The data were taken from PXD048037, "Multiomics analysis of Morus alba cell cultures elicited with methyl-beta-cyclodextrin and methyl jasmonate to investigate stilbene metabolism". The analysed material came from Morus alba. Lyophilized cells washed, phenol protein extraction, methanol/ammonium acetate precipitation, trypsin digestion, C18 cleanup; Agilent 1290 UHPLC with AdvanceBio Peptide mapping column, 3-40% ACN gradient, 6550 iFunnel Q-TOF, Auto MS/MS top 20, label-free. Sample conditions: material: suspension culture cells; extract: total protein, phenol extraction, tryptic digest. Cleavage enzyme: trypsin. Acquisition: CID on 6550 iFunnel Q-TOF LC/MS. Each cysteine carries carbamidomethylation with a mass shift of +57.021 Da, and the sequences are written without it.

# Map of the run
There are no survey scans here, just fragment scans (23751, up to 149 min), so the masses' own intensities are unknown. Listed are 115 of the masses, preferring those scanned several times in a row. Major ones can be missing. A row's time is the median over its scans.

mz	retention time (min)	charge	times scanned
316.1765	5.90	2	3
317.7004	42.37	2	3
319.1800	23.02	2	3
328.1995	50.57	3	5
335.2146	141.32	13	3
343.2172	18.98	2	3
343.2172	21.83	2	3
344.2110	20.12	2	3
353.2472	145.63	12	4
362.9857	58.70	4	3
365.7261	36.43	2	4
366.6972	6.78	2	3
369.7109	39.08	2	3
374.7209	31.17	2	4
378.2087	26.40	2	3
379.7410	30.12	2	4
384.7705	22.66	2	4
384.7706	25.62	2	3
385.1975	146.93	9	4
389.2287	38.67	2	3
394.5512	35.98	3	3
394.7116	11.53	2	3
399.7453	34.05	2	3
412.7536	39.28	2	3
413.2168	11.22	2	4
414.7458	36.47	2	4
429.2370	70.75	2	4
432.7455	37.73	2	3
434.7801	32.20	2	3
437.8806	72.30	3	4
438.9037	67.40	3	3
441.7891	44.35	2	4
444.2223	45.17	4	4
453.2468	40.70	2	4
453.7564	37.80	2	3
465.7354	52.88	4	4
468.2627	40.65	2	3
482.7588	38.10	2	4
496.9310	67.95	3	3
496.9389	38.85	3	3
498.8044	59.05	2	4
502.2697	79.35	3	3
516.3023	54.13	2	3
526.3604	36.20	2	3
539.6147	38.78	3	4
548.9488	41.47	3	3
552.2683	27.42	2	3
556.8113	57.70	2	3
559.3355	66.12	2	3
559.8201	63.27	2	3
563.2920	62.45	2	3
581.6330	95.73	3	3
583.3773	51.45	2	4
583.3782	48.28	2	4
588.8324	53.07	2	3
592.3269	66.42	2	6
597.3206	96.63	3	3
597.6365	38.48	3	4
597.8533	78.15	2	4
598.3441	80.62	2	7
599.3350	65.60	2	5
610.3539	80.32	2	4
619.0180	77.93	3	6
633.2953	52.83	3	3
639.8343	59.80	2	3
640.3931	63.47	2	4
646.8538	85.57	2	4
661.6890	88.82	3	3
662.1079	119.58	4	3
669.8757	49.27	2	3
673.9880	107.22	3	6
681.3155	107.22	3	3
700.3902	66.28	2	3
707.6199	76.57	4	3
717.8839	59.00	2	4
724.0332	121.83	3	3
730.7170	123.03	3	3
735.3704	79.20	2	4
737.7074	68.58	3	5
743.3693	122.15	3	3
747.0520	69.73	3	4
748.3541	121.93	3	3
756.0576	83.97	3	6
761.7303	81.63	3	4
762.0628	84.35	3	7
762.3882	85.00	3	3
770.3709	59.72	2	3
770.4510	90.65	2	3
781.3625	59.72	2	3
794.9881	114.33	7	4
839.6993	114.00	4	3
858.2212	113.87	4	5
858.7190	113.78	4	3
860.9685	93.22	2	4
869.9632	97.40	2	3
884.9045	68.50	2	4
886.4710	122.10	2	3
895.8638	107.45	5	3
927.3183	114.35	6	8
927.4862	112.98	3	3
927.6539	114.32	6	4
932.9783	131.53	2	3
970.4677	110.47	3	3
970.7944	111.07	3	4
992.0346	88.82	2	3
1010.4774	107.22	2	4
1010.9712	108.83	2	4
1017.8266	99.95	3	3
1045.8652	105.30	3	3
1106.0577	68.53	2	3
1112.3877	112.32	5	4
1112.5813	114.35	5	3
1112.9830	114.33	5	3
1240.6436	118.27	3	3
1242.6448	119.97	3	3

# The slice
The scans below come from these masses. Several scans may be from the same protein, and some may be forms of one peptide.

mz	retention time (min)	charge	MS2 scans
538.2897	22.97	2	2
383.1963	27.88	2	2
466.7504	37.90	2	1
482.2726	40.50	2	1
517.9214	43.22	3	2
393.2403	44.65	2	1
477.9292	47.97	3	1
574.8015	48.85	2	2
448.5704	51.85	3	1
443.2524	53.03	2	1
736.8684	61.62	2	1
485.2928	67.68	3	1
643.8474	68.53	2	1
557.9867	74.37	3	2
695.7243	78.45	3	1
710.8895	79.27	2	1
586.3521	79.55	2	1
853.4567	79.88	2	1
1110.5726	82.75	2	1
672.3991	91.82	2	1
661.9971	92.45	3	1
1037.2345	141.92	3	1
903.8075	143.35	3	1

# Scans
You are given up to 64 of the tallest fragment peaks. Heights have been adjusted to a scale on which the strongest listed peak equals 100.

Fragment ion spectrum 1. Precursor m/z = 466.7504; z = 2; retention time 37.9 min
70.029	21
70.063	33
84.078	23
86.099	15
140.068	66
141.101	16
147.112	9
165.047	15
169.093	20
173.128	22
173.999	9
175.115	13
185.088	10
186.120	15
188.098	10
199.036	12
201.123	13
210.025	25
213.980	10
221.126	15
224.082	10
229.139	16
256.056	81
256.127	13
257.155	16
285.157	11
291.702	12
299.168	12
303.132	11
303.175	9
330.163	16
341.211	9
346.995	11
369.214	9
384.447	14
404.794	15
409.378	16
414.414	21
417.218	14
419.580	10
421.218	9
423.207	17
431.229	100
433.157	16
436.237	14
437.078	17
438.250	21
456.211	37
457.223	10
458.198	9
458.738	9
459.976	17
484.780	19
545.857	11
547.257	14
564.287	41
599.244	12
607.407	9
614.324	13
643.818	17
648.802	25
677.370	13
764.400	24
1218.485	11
Annotated peaks: P immonium = 70.063, a2 = 141.101, b2 = 169.093, y1 = 175.115, b3 = 256.127, y2 = 303.175, b4 = 369.214, y3 = 417.218, y7^2 = 431.229, y4-17 = 547.257, y4 = 564.287, y5 = 677.370, y6 = 764.400
Best candidate: APSLFNQR (prob. 99%)

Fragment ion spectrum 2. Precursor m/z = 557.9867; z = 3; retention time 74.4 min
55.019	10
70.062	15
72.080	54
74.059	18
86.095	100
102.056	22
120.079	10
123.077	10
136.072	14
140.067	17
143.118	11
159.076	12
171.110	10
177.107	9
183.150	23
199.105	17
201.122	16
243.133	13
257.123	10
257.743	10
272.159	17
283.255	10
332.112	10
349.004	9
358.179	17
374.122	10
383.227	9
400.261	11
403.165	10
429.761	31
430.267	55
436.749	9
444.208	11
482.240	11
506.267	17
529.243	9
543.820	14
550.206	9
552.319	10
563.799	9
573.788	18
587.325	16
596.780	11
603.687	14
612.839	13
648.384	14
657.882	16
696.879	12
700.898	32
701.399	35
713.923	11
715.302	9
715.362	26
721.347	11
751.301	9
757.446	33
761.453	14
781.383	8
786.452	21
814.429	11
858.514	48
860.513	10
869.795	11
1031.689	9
Annotated peaks: P immonium = 70.062, V immonium = 72.080, T immonium = 74.059, L/I immonium = 86.095, E immonium = 102.056, F immonium = 120.079, int GI-28 = 143.118, b2 = 159.076, int GI = 171.110, int IS = 201.122, int IE = 243.133, b3 = 272.159, y3 = 400.261, y7^2 = 429.761, int SNIE = 444.208, y9^2 = 543.820, prec-17^3 = 552.319, y5 = 648.384, y12^2 = 700.898, y12^2 isotope = 701.399, b7 = 715.362, y13^2 = 757.446, y6 = 761.453, b8 = 814.429, y7 = 858.514
Best candidate: TGISNIEVPITFRPK (prob. 99%)

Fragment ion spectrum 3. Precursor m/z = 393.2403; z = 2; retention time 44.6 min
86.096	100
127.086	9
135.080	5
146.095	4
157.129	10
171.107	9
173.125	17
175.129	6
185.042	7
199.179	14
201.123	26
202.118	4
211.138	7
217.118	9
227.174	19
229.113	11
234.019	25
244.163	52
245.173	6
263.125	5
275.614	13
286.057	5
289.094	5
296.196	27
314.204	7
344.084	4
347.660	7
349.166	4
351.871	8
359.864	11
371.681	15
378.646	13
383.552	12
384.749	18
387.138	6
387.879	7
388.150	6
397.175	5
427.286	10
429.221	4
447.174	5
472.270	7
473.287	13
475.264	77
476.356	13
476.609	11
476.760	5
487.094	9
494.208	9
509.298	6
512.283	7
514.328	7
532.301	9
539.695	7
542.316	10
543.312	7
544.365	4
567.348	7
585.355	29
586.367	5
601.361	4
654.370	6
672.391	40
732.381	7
Annotated peaks: L/I immonium = 86.096, a2 = 173.125, b2 = 201.123, y2 = 244.163, b3-18 = 296.196, b3 = 314.204, b4 = 427.286, y4 = 472.270, b5 = 542.316, y5-18 = 567.348, y5 = 585.355, y6-18 = 654.370, y6 = 672.391
Best candidate: ISLIDPK (prob. 95%)

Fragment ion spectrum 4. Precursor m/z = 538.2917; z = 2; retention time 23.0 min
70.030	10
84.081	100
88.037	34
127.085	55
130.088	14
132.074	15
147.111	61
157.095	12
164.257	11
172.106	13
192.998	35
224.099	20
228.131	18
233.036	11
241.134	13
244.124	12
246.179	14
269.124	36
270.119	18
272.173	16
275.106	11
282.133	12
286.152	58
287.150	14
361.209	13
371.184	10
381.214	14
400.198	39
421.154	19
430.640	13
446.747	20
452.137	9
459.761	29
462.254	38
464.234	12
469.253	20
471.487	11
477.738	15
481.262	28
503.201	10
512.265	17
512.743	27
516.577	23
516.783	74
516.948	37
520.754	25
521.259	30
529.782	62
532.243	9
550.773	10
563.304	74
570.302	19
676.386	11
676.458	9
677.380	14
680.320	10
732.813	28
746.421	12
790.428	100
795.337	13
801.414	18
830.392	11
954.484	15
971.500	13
Annotated peaks: K-17 immonium = 84.081, y1-17 = 130.088, y1 = 147.111, y2 = 246.179, b2-17 = 269.124, b2 = 286.152, y3 = 361.209, b3 = 400.198, y4 = 462.254, y8^2 = 481.262, prec-17^2 = 529.782, y5 = 563.304, y6 = 676.386, y7 = 790.428, b7 = 830.392
Best candidate: NK(carb)NITTDVK (prob. 85%)

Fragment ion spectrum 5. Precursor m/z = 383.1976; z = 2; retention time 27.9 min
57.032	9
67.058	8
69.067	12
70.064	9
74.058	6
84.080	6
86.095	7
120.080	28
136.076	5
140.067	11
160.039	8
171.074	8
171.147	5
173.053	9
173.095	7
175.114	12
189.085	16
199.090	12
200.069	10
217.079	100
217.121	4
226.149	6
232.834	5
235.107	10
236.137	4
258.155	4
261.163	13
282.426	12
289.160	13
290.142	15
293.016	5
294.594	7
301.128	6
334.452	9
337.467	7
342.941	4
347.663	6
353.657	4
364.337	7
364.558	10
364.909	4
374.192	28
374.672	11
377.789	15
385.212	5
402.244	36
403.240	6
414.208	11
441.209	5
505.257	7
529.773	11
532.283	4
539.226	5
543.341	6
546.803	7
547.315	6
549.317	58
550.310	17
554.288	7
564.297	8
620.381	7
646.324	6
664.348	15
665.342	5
Annotated peaks: L/I immonium = 86.095, F immonium = 120.080, a2 = 189.085, b2 = 217.079, int SF = 235.107, y3 = 289.160, prec-18^2 = 374.192, y4-17 = 385.212, y4 = 402.244, y5-17 = 532.283, y5 = 549.317
Best candidate: ESFLGGR (prob. 70%)

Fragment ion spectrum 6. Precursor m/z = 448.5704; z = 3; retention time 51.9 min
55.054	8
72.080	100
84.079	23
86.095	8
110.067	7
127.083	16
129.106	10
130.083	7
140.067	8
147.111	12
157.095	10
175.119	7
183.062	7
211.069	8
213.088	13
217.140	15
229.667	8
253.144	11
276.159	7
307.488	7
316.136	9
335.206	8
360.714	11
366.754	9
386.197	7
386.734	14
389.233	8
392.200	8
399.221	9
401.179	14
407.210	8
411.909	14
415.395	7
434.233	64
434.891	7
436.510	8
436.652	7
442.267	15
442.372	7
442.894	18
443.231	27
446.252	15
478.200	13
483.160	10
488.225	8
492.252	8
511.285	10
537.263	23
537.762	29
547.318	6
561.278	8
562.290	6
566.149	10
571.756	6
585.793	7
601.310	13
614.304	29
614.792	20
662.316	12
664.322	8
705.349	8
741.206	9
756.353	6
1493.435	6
Annotated peaks: V immonium = 72.080, K-17 immonium = 84.079, L/I immonium = 86.095, y1-17 = 130.083, y1 = 147.111, y2 = 276.159, b3 = 386.197, b6^2 = 392.200, prec-17^3 = 442.894, prec-17^3 isotope = 443.231, y4 = 446.252, y9^2 = 537.263, y9^2 isotope = 537.762, y5 = 561.278, y10^2 = 601.310
Best candidate: (carb)-VKDFIHDIGEK (prob. 65%) or VK(carb)DFIHDIGEK (prob. 10%)
The site of the modification is ambiguous.

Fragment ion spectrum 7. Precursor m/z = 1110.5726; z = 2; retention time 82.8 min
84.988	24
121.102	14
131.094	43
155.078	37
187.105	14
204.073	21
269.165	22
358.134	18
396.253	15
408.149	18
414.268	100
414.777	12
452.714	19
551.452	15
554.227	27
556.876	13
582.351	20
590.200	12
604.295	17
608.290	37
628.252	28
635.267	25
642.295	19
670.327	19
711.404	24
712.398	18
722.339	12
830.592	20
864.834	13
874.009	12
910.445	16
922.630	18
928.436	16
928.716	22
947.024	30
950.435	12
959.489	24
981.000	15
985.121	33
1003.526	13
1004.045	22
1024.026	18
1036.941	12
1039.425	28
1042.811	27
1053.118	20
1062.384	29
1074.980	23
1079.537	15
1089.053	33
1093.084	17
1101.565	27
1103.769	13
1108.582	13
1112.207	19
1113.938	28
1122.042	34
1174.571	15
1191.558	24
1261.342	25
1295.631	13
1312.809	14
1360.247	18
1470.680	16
Annotated peaks: y4 = 414.268, y6 = 582.351, y7 = 711.404, prec-18^2 = 1101.565, b12 = 1295.631
Best candidate: VDTNSNLLTTITVDEPAPGLK plus a sodium ion in place of a proton (+21.982 Da), site not determined (prob. 40%)

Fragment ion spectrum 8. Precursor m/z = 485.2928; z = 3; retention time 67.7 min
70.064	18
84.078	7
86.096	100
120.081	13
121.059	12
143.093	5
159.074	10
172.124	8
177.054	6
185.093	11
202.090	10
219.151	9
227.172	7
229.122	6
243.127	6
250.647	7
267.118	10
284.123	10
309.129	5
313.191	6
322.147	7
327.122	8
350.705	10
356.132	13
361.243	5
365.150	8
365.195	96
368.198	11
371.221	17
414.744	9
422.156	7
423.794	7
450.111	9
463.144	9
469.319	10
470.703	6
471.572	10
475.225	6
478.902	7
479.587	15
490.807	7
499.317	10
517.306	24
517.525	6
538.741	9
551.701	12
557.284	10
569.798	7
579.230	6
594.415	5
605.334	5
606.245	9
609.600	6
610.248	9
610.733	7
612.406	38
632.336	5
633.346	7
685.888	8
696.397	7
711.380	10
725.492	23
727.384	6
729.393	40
Annotated peaks: P immonium = 70.064, L/I immonium = 86.096, int GT = 159.074, y5-17^2 = 250.647, int PDA = 284.123, y7^2 = 365.195, b5 = 499.317, y5 = 517.306, b6 = 612.406, y6 = 632.336, y7-18 = 711.380, b7 = 725.492, y7 = 729.393
Best candidate: KLISGLIPDAGTIR (prob. 90%)

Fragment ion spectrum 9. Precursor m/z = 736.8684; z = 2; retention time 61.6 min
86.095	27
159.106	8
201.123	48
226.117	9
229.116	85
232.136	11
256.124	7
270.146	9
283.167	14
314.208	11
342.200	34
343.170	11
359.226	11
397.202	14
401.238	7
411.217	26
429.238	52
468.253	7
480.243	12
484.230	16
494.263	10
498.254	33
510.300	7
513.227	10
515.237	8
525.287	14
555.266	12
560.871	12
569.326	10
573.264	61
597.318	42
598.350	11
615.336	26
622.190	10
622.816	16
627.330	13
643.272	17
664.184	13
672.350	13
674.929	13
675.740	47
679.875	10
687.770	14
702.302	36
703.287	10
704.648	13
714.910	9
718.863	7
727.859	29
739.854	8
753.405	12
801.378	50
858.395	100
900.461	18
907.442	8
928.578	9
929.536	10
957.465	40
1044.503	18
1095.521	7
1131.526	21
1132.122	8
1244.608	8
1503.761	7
Annotated peaks: L/I immonium = 86.095, a2 = 201.123, b2 = 229.116, y2 = 232.136, a3 = 314.208, b3 = 342.200, y3-18 = 343.170, a4 = 401.238, b4-18 = 411.217, b4 = 429.238, b5-18 = 498.254, y5 = 573.264, b6-18 = 597.318, b6 = 615.336, y12^2 = 622.816, b7 = 672.350, y6 = 702.302, prec-18^2 = 727.859, b8-18 = 753.405, y7 = 801.378, y8 = 858.395, b9 = 900.461, y9 = 957.465, y10 = 1044.503, y11 = 1131.526, y12 = 1244.608
Best candidate: DILSSVGVEPDEGR (prob. 99%)

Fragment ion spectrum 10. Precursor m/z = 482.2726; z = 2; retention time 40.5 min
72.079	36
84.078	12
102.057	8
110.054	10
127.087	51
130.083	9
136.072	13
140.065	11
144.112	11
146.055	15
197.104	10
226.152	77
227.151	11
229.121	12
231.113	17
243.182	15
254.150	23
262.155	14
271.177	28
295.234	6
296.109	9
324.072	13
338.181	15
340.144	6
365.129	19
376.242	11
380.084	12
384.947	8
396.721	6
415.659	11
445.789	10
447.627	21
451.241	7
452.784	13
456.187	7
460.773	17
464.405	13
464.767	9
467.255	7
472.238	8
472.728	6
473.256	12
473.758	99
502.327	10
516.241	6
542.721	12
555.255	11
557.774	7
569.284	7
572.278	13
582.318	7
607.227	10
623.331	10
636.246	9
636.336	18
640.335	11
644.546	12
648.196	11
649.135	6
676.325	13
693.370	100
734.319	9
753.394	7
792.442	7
Annotated peaks: V immonium = 72.079, a1 = 144.112, a2 = 243.182, b2-17 = 254.150, y2 = 262.155, b2 = 271.177, y6-18^2 = 338.181, y7^2 = 396.721, prec-17^2 = 473.758, b5-17 = 572.278, y5 = 636.336, y6 = 693.370, y7 = 792.442
Best candidate: K(carb)VGNFLSR (prob. 90%)

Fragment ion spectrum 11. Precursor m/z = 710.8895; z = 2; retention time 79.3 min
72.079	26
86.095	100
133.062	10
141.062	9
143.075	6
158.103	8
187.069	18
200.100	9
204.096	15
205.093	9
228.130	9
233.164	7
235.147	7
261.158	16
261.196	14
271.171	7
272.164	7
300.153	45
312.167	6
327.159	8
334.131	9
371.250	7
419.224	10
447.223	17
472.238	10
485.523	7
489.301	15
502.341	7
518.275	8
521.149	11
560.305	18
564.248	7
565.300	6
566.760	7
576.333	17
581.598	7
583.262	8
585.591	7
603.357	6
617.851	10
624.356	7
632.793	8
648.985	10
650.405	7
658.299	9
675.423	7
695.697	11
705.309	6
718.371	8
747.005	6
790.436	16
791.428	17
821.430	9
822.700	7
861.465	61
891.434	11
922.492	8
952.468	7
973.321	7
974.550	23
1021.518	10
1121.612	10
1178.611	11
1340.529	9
Annotated peaks: V immonium = 72.079, L/I immonium = 86.095, b2 = 187.069, int LF-28 = 233.164, int LF = 261.158, a3 = 272.164, b3 = 300.153, a4 = 419.224, b4 = 447.223, y4 = 489.301, b5 = 560.305, y5 = 576.333, y11^2 = 617.851, y7 = 790.436, y8 = 861.465, y9 = 974.550, y10 = 1121.612
Best candidate: GELFLADVSTQLK (prob. 99%)

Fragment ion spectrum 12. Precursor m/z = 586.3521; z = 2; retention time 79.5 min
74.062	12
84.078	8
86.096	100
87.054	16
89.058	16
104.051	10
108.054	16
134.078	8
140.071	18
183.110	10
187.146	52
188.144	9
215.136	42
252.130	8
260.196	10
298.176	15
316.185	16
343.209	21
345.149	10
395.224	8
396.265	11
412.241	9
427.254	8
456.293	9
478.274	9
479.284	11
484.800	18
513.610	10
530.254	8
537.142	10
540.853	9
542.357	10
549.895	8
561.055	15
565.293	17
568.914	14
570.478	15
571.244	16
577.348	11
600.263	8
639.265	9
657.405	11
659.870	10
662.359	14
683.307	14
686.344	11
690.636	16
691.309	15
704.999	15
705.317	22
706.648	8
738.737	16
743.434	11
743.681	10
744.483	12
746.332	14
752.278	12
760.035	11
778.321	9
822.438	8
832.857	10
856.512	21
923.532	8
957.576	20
Annotated peaks: L/I immonium = 86.096, a2 = 187.146, b2 = 215.136, b3-18 = 298.176, b3 = 316.185, y3 = 343.209, y4 = 456.293, y9^2 = 479.284, prec-18^2 = 577.348, y7 = 743.434, y8 = 856.512, y9 = 957.576
Best candidate: TLTLSSLIAPR (prob. 90%)

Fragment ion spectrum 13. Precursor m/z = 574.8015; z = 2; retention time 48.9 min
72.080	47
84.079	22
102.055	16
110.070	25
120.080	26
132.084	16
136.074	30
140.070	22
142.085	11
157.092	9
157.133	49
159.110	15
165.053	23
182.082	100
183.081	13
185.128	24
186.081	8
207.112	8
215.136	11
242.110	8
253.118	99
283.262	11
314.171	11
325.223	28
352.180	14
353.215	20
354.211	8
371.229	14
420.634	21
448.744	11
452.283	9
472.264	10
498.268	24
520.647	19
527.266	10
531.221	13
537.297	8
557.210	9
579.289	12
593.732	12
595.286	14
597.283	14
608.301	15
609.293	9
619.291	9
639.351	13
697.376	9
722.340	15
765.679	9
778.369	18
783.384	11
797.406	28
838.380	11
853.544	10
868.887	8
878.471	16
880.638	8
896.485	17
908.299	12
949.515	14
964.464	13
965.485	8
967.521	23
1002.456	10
Annotated peaks: V immonium = 72.080, Y immonium = 136.074, a2 = 157.133, y1 = 182.082, b2 = 185.128, y2 = 253.118, y3 = 352.180, b4-18 = 353.215, b4 = 371.229, b6-18 = 537.297, y9 = 778.369, b10 = 797.406, b11-18 = 878.471, b11 = 896.485, b12-18 = 949.515, y11 = 964.464, b12 = 967.521
Best candidate: LASVPSGGGAVAY (prob. 75%)

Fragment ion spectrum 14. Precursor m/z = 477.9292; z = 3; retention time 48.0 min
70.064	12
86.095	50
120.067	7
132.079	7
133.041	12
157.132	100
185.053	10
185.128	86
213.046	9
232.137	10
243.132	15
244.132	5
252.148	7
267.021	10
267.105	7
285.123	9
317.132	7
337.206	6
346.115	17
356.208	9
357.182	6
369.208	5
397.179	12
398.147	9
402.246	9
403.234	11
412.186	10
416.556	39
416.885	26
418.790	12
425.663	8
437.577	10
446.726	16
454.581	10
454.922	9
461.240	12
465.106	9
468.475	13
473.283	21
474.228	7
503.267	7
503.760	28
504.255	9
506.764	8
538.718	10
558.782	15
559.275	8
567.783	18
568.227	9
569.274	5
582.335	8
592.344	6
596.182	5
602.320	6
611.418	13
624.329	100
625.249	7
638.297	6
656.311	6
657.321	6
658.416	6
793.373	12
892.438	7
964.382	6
Annotated peaks: L/I immonium = 86.095, a2 = 157.132, b2 = 185.128, y2 = 232.137, int LE = 243.132, y11^3 = 416.556, y8^2 = 446.726, y9^2 = 503.267, y10-18^2 = 558.782, y10-17^2 = 559.275, y10^2 = 567.783, y5 = 569.274, y11^2 = 624.329, y6-18 = 638.297, y6 = 656.311, y7 = 793.373, y8 = 892.438
Best candidate: AILELVHSAEHGR (prob. 99%)

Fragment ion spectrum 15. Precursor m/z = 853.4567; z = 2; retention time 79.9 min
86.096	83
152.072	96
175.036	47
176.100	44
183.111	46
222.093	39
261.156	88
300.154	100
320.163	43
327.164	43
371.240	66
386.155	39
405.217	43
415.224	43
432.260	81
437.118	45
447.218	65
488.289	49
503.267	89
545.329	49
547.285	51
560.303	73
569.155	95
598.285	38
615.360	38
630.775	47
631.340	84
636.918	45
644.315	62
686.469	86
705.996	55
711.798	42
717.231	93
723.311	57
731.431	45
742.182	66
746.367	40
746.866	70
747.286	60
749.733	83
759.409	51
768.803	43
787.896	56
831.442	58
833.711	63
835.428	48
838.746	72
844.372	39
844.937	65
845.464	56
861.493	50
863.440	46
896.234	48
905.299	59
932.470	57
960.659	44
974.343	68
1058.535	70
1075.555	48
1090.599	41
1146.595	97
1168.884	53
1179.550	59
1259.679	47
Against scan 11, the neutral mass is about 285.13 Da heavier. The peaks in common include scan 11's b3, b4 and b5. Moved by the same mass: scan 11's y7 to 1075.555 (y9 here), y8 to 1146.595 (y10 here), y9 to 1259.679 (y11 here).
Annotated peaks: L/I immonium = 86.096, y2 = 261.156, b3 = 300.154, y3-17 = 415.224, y3 = 432.260, b4 = 447.218, y4 = 545.329, b5 = 560.303, b6 = 631.340, b7 = 746.367, prec-17^2 = 844.937, y7 = 861.493, b9 = 932.470, y9-17 = 1058.535, y9 = 1075.555, y10 = 1146.595, y11 = 1259.679
Best candidate: GELFLADVSTQLK(carb)NK (prob. 85%)

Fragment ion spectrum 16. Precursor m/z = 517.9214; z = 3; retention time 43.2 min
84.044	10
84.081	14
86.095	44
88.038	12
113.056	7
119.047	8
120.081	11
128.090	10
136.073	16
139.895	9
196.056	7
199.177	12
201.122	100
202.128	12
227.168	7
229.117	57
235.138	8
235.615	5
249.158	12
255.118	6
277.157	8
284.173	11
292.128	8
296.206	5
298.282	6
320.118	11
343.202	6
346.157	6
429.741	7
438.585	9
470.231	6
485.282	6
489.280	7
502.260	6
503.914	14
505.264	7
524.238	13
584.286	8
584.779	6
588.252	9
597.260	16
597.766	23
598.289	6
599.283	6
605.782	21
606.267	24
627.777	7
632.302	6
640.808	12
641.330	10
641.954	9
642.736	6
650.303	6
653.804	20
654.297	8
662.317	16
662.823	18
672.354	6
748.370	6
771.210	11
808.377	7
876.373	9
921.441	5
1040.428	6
Annotated peaks: Q-17 immonium = 84.044, K-17 immonium = 84.081, L/I immonium = 86.095, a1 = 88.038, Y immonium = 136.073, a2 = 201.122, b2 = 229.117, y2 = 284.173, int YQ = 292.128, y4 = 470.231, b4 = 505.264, y8^2 = 524.238, y9-17^2 = 597.260, y9-17^2 isotope = 597.766, y5 = 598.289, y9^2 = 605.782, y10-17^2 = 653.804, y10^2 = 662.317, y10^2 isotope = 662.823, y7 = 876.373
Best candidate: DLLYK(carb)DYQADHK (prob. 90%)

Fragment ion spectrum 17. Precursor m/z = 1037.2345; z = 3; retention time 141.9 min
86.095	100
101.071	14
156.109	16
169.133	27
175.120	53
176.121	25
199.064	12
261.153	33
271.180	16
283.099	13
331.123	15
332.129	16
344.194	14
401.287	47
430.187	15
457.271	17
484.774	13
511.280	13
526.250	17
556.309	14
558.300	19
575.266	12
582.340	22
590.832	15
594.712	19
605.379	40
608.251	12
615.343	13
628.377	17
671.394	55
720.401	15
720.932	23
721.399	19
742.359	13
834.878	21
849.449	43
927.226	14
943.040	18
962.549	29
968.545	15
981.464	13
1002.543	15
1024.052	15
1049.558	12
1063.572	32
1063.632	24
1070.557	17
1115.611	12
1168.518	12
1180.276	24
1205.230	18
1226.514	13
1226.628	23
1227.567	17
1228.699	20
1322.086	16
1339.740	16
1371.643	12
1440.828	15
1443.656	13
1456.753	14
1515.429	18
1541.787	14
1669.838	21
Annotated peaks: L/I immonium = 86.095, Q immonium = 101.071, y1 = 175.120, y2-17 = 271.180, int QSD = 331.123, int K(carb)AT = 344.194, y3 = 401.287, b10^2 = 558.300, y5 = 605.379, b5 = 628.377, b12^2 = 671.394, y6 = 720.401, b13^2 = 720.932, y7 = 849.449, y8 = 962.549, b9 = 1002.543, b18^2 = 1024.052, y9 = 1063.572, b10 = 1115.611, y10 = 1226.628, b11 = 1228.699, y11 = 1339.740, b13 = 1440.828, y13 = 1541.787, y14 = 1669.838
Best candidate: FLPVK(carb)ATSDLLLVQSDLYTLEDGFIIR (prob. 70%) or (carb)-FLPVKATSDLLLVQSDLYTLEDGFIIR (prob. 10%)
The site of the modification is ambiguous.

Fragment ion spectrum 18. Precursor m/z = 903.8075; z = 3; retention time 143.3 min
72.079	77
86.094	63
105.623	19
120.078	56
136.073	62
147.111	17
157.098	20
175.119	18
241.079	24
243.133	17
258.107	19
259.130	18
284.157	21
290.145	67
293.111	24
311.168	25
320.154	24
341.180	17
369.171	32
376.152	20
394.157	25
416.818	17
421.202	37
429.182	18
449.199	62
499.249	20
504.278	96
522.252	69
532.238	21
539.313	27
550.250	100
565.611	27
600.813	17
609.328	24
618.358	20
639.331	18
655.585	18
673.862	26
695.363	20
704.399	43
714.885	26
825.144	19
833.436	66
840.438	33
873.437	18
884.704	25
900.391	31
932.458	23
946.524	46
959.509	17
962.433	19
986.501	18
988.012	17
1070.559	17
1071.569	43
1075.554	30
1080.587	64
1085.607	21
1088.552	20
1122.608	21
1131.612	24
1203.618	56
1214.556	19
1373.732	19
Annotated peaks: V immonium = 72.079, L/I immonium = 86.094, F immonium = 120.078, Y immonium = 136.073, b2 = 157.098, y1 = 175.119, int EL = 243.133, int QE = 258.107, y2 = 290.145, int YE = 293.111, b3 = 320.154, b4 = 449.199, y4 = 504.278, a5 = 522.252, b5-18 = 532.238, b5 = 550.250, y6 = 704.399, y7 = 833.436, y8 = 946.524, b11-18 = 1070.559, y20-18^2 = 1071.569, y9 = 1075.554, y20^2 = 1080.587, b11 = 1088.552, y21-17^2 = 1122.608, y10 = 1203.618, y12 = 1373.732
Best candidate: GVYETPGGTILFTAVQELESLTLDR (prob. 99%)

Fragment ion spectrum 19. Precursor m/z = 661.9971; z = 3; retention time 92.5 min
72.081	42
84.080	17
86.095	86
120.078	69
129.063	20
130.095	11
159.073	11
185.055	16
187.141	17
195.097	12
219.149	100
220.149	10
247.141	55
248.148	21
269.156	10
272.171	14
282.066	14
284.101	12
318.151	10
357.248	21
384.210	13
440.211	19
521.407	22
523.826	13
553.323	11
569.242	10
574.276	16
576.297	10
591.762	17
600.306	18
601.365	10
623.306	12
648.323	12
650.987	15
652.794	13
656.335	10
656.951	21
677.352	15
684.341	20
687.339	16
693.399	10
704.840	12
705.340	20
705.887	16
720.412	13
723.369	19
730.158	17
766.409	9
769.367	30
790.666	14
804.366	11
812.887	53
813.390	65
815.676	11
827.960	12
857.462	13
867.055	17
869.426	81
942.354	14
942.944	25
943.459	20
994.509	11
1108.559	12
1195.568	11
Annotated peaks: V immonium = 72.081, L/I immonium = 86.095, F immonium = 120.078, a2 = 219.149, a2 isotope = 220.149, b2 = 247.141, b5 = 576.297, y10^2 = 591.762, y5 = 600.306, prec-17^3 = 656.335, y6 = 687.339, y12^2 = 704.840, y12^2 isotope = 705.340, y13^2 = 769.367, y14-17^2 = 804.366, y14^2 = 812.887, y14^2 isotope = 813.390, y15^2 = 869.426, y16^2 = 942.944
Best candidate: VFISELLVDQMSPEAQR, carrying a sodium ion in place of a proton (+21.982 Da) at an undetermined site (prob. 90%)

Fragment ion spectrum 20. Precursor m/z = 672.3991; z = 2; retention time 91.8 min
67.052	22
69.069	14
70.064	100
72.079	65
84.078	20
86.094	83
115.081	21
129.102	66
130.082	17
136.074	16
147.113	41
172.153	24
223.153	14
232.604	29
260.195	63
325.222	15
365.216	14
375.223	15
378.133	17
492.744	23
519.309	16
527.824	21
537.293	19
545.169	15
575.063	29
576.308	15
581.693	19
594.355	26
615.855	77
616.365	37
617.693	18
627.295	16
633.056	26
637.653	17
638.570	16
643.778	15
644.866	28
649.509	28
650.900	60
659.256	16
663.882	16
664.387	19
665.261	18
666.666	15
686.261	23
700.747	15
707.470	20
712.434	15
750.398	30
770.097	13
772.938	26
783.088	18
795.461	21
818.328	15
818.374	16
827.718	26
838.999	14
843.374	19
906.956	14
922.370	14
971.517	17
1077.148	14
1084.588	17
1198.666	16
Annotated peaks: P immonium = 70.064, V immonium = 72.079, L/I immonium = 86.094, a1 = 129.102, y1 = 147.113, y2 = 260.195, a3 = 325.222, y3 = 375.223, y10^2 = 594.355, prec-17^2 = 663.882, prec-17^2 isotope = 664.387, b6 = 707.470, y6 = 750.398, b9 = 1084.588
Best candidate: (carb)-IPVKLIFDDIK (prob. 50%) or IPVK(carb)LIFDDIK (prob. 30%)
The site of the modification is ambiguous.

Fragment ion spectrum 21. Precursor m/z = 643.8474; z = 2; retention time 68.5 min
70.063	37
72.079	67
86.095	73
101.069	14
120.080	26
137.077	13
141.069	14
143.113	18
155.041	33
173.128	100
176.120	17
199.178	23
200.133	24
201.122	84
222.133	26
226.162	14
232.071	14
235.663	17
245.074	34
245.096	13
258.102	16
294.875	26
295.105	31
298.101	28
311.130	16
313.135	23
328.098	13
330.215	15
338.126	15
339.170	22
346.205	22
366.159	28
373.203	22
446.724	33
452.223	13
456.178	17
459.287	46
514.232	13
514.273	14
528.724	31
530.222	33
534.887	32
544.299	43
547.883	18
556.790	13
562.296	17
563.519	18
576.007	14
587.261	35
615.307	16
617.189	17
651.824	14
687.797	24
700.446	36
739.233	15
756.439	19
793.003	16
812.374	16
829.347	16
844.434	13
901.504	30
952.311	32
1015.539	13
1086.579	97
Annotated peaks: L/I immonium = 86.095, a2 = 173.128, b2 = 201.122, y3 = 346.205, y4 = 459.287, b6 = 587.261, y7 = 700.446, y10 = 1015.539, y11 = 1086.579
Best candidate: SIADEAGALLQAK (prob. 90%)

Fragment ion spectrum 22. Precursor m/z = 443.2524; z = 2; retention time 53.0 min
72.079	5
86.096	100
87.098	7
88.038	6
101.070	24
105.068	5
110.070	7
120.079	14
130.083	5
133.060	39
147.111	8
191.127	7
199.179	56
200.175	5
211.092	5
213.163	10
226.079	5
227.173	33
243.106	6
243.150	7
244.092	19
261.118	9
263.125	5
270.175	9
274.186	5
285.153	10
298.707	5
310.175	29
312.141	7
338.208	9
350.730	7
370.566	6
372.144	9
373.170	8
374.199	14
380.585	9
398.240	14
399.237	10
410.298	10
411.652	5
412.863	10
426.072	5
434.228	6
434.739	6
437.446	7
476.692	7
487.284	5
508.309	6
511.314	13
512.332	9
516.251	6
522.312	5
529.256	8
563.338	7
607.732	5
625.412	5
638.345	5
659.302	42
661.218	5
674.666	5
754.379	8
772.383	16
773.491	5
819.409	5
Annotated peaks: nothing assigned
Best candidate: none found

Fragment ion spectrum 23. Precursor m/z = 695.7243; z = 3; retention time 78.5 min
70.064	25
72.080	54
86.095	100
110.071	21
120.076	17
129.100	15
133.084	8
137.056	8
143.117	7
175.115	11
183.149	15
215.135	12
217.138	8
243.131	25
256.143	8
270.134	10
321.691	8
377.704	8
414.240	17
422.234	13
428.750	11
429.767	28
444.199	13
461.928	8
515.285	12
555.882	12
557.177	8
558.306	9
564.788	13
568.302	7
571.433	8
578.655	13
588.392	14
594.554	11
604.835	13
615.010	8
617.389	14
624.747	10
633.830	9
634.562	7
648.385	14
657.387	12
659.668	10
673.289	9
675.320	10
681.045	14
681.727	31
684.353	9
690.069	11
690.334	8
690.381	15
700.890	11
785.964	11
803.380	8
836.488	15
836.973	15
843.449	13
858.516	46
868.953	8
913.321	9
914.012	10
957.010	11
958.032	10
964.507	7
Relative to scan 2, this peptide measures about 413.21 Da heavier. Recurring here: scan 2's y5, y7, y7^2 and y12^2.
Annotated peaks: P immonium = 70.064, V immonium = 72.080, L/I immonium = 86.095, a2 = 215.135, b2 = 243.131, b7-18^2 = 377.704, b3 = 414.240, y7^2 = 429.767, b4 = 515.285, b10^2 = 564.788, y5 = 648.385, y11^2 = 657.387, y12^2 = 700.890, y14^2 = 785.964, y15^2 = 836.488, b15^2 = 843.449, y7 = 858.516
Best candidate: IEK(carb)TGISNIEVPITFRPK (prob. 85%)

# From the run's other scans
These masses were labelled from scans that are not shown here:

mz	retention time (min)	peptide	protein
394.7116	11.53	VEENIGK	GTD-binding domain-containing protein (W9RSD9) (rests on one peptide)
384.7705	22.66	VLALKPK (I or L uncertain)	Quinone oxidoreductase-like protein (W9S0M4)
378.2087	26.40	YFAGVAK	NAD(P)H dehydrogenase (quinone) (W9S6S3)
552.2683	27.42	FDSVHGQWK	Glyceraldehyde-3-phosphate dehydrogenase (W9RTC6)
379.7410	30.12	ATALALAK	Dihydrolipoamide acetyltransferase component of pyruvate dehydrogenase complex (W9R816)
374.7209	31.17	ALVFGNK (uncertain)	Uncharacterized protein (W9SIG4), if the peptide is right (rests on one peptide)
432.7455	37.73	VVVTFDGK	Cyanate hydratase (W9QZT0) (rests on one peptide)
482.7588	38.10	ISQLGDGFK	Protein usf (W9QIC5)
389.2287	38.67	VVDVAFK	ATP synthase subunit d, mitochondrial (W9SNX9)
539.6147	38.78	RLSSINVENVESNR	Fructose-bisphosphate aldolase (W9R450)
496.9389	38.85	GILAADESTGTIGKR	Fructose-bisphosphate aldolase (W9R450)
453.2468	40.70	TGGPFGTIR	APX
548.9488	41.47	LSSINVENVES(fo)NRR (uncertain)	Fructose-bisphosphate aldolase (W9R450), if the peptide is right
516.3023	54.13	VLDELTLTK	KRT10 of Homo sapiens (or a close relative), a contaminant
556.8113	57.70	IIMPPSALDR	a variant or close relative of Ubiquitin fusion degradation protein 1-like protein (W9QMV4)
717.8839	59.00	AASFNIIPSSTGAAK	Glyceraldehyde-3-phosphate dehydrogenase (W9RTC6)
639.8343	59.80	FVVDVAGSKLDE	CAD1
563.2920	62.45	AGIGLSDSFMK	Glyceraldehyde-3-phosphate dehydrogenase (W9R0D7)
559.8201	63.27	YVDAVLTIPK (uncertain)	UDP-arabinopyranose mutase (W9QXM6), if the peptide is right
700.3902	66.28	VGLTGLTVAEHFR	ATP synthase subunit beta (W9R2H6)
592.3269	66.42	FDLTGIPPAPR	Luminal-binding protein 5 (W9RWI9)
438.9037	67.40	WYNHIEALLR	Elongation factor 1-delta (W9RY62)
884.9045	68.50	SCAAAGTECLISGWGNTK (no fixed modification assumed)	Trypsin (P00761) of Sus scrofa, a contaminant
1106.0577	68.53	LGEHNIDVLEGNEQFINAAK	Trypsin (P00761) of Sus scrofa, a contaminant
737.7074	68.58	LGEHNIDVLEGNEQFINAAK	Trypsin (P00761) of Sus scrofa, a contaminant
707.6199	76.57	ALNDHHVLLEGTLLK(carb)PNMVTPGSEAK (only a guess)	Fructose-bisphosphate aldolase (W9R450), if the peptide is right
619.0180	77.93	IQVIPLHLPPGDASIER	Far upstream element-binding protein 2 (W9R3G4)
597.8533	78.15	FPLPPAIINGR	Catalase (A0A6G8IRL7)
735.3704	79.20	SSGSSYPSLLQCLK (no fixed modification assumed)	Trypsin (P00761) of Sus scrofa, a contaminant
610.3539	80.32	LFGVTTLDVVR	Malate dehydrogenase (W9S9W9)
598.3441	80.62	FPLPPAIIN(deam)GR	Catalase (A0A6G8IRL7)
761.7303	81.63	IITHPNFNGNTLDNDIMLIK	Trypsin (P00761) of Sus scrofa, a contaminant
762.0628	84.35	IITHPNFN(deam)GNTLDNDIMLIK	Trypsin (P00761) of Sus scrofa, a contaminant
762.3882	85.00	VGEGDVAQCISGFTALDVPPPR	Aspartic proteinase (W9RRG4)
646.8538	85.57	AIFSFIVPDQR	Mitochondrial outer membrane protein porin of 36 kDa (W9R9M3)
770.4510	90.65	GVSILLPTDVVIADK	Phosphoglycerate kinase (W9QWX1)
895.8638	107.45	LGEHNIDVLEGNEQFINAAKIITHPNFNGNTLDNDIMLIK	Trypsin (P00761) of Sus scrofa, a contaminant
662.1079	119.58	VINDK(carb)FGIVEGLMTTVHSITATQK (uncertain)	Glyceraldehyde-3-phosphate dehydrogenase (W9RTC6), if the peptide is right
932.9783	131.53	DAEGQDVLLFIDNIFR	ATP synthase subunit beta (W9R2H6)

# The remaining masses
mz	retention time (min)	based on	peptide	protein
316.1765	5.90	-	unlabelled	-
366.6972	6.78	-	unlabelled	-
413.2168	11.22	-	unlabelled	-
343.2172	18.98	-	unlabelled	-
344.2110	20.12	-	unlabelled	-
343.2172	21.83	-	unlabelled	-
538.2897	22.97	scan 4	NK(carb)NITTDVK	Mitochondrial outer membrane protein porin of 36 kDa (W9R9M3)
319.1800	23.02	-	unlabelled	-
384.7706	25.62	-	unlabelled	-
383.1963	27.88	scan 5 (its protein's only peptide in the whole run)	ESFLGGR (uncertain)	Uncharacterized protein (W9RFU6), if the peptide is right (rests on one peptide)
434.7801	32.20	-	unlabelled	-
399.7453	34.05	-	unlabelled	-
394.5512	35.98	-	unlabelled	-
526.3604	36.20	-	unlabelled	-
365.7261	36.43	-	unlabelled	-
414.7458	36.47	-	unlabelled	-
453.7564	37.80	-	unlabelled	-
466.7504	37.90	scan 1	APSLFNQR	Small ribosomal subunit protein eS1 (W9QKG7)
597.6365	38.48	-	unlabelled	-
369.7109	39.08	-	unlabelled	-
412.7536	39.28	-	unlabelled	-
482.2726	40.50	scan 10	K(carb)VGNFLSR	UTP--glucose-1-phosphate uridylyltransferase (W9S3E1)
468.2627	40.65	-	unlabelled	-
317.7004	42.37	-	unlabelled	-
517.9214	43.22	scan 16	DLLYK(carb)DYQADHK	Mitochondrial outer membrane protein porin of 36 kDa (W9R9M3)
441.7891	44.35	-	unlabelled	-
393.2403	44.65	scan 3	ISLIDPK	Putative splicing factor 3A subunit 1 (W9SAG2)
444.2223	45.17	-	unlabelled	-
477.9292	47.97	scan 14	AILELVHSAEHGR	2-oxoadipate dioxygenase/decarboxylase (W9R1L8)
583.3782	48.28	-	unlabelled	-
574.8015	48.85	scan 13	LASVPSGGGAVAY (uncertain)	60S acidic ribosomal protein P2B (W9QTA2), if the peptide is right
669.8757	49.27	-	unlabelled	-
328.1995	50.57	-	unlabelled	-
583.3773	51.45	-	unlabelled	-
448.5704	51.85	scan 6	(carb)-VKDFIHDIGEK (uncertain)	Late embryogenesis abundant protein Lea14-A (W9RF40), if the peptide is right
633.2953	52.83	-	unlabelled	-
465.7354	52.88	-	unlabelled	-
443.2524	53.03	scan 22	unlabelled	-
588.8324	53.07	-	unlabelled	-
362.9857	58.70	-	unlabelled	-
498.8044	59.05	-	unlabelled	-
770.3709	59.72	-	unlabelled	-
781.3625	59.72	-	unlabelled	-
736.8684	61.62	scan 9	DILSSVGVEPDEGR	60S acidic ribosomal protein P2B (W9QTA2)
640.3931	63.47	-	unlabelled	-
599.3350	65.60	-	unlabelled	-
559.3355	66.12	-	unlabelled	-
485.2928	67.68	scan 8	KLISGLIPDAGTIR	Late embryogenesis abundant protein Lea14-A (W9RF40)
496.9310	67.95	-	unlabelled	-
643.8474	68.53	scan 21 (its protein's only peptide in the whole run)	SIADEAGALLQAK	Putative prefoldin subunit 5 (W9QRI5) (rests on one peptide)
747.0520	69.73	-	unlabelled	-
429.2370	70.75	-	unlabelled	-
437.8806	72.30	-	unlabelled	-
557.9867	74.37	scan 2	TGISNIEVPITFRPK	Late embryogenesis abundant protein Lea14-A (W9RF40)
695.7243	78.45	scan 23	IEK(carb)TGISNIEVPITFRPK	Late embryogenesis abundant protein Lea14-A (W9RF40)
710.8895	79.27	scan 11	GELFLADVSTQLK	Mitochondrial outer membrane protein porin of 36 kDa (W9R9M3)
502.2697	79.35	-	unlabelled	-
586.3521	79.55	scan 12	TLTLSSLIAPR	Ribonuclease (W9RKR0)
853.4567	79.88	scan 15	GELFLADVSTQLK(carb)NK	Mitochondrial outer membrane protein porin of 36 kDa (W9R9M3)
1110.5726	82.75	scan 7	VDTNSNLLTTITVDEPAPGLK and a sodium ion in place of a proton (+21.982 Da), position not fixed by the fragments (only a guess)	Mitochondrial outer membrane protein porin of 36 kDa (W9R9M3), if the peptide is right
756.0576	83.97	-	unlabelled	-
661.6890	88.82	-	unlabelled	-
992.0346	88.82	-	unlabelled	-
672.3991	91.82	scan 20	(carb)-IPVKLIFDDIK (only a guess)	Late embryogenesis abundant protein Lea14-A (W9RF40), if the peptide is right
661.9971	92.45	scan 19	VFISELLVDQMSPEAQR plus a sodium ion in place of a proton (+21.982 Da), site not determined	2-oxoadipate dioxygenase/decarboxylase (W9R1L8)
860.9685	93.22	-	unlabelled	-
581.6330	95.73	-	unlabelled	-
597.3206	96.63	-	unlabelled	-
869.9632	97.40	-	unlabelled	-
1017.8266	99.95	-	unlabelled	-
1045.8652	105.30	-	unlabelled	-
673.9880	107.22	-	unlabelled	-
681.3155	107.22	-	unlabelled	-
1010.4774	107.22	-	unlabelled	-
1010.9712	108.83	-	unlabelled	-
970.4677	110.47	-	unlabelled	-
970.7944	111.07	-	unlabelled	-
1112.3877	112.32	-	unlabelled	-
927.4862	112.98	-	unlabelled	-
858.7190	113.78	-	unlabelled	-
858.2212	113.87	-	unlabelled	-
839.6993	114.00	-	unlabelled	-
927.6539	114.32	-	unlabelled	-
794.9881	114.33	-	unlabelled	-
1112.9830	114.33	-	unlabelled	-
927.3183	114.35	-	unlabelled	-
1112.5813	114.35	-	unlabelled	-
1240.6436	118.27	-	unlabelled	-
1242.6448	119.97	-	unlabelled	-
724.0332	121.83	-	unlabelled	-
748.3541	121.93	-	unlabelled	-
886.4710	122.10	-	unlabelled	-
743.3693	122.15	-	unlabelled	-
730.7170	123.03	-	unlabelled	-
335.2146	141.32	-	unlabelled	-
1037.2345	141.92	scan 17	FLPVK(carb)ATSDLLLVQSDLYTLEDGFIIR (site uncertain)	UTP--glucose-1-phosphate uridylyltransferase (W9S3E1)
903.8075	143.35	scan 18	GVYETPGGTILFTAVQELESLTLDR	argininosuccinate synthase (W9S1K2)
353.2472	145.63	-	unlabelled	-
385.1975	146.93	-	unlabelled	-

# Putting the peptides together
- Scans 2, 8 and 23: 3 peptides of Late embryogenesis abundant protein Lea14-A (L484_020339, W9RF40, Morus notabilis). These scans cover residues 107-120 and 245-262 of its 367 residues. Scans 6 and 20 may belong here too.
- Scans 4, 11, 15 and 16: 4 peptides of Mitochondrial outer membrane protein porin of 36 kDa (L484_021090, W9R9M3, Morus notabilis). These scans cover residues 17-28 and 49-70 of its 276 residues. Scan 7 may belong here too.
- Scans 10 and 17: 2 peptides of UTP--glucose-1-phosphate uridylyltransferase (L484_007784, W9S3E1, Morus notabilis). These scans cover residues 364-390 and 410-417 of its 688 residues.
- Scans 14 and 19: 2 peptides of 2-oxoadipate dioxygenase/decarboxylase (L484_021088, W9R1L8, Morus notabilis). These scans cover residues 54-66 and 135-151 of its 329 residues.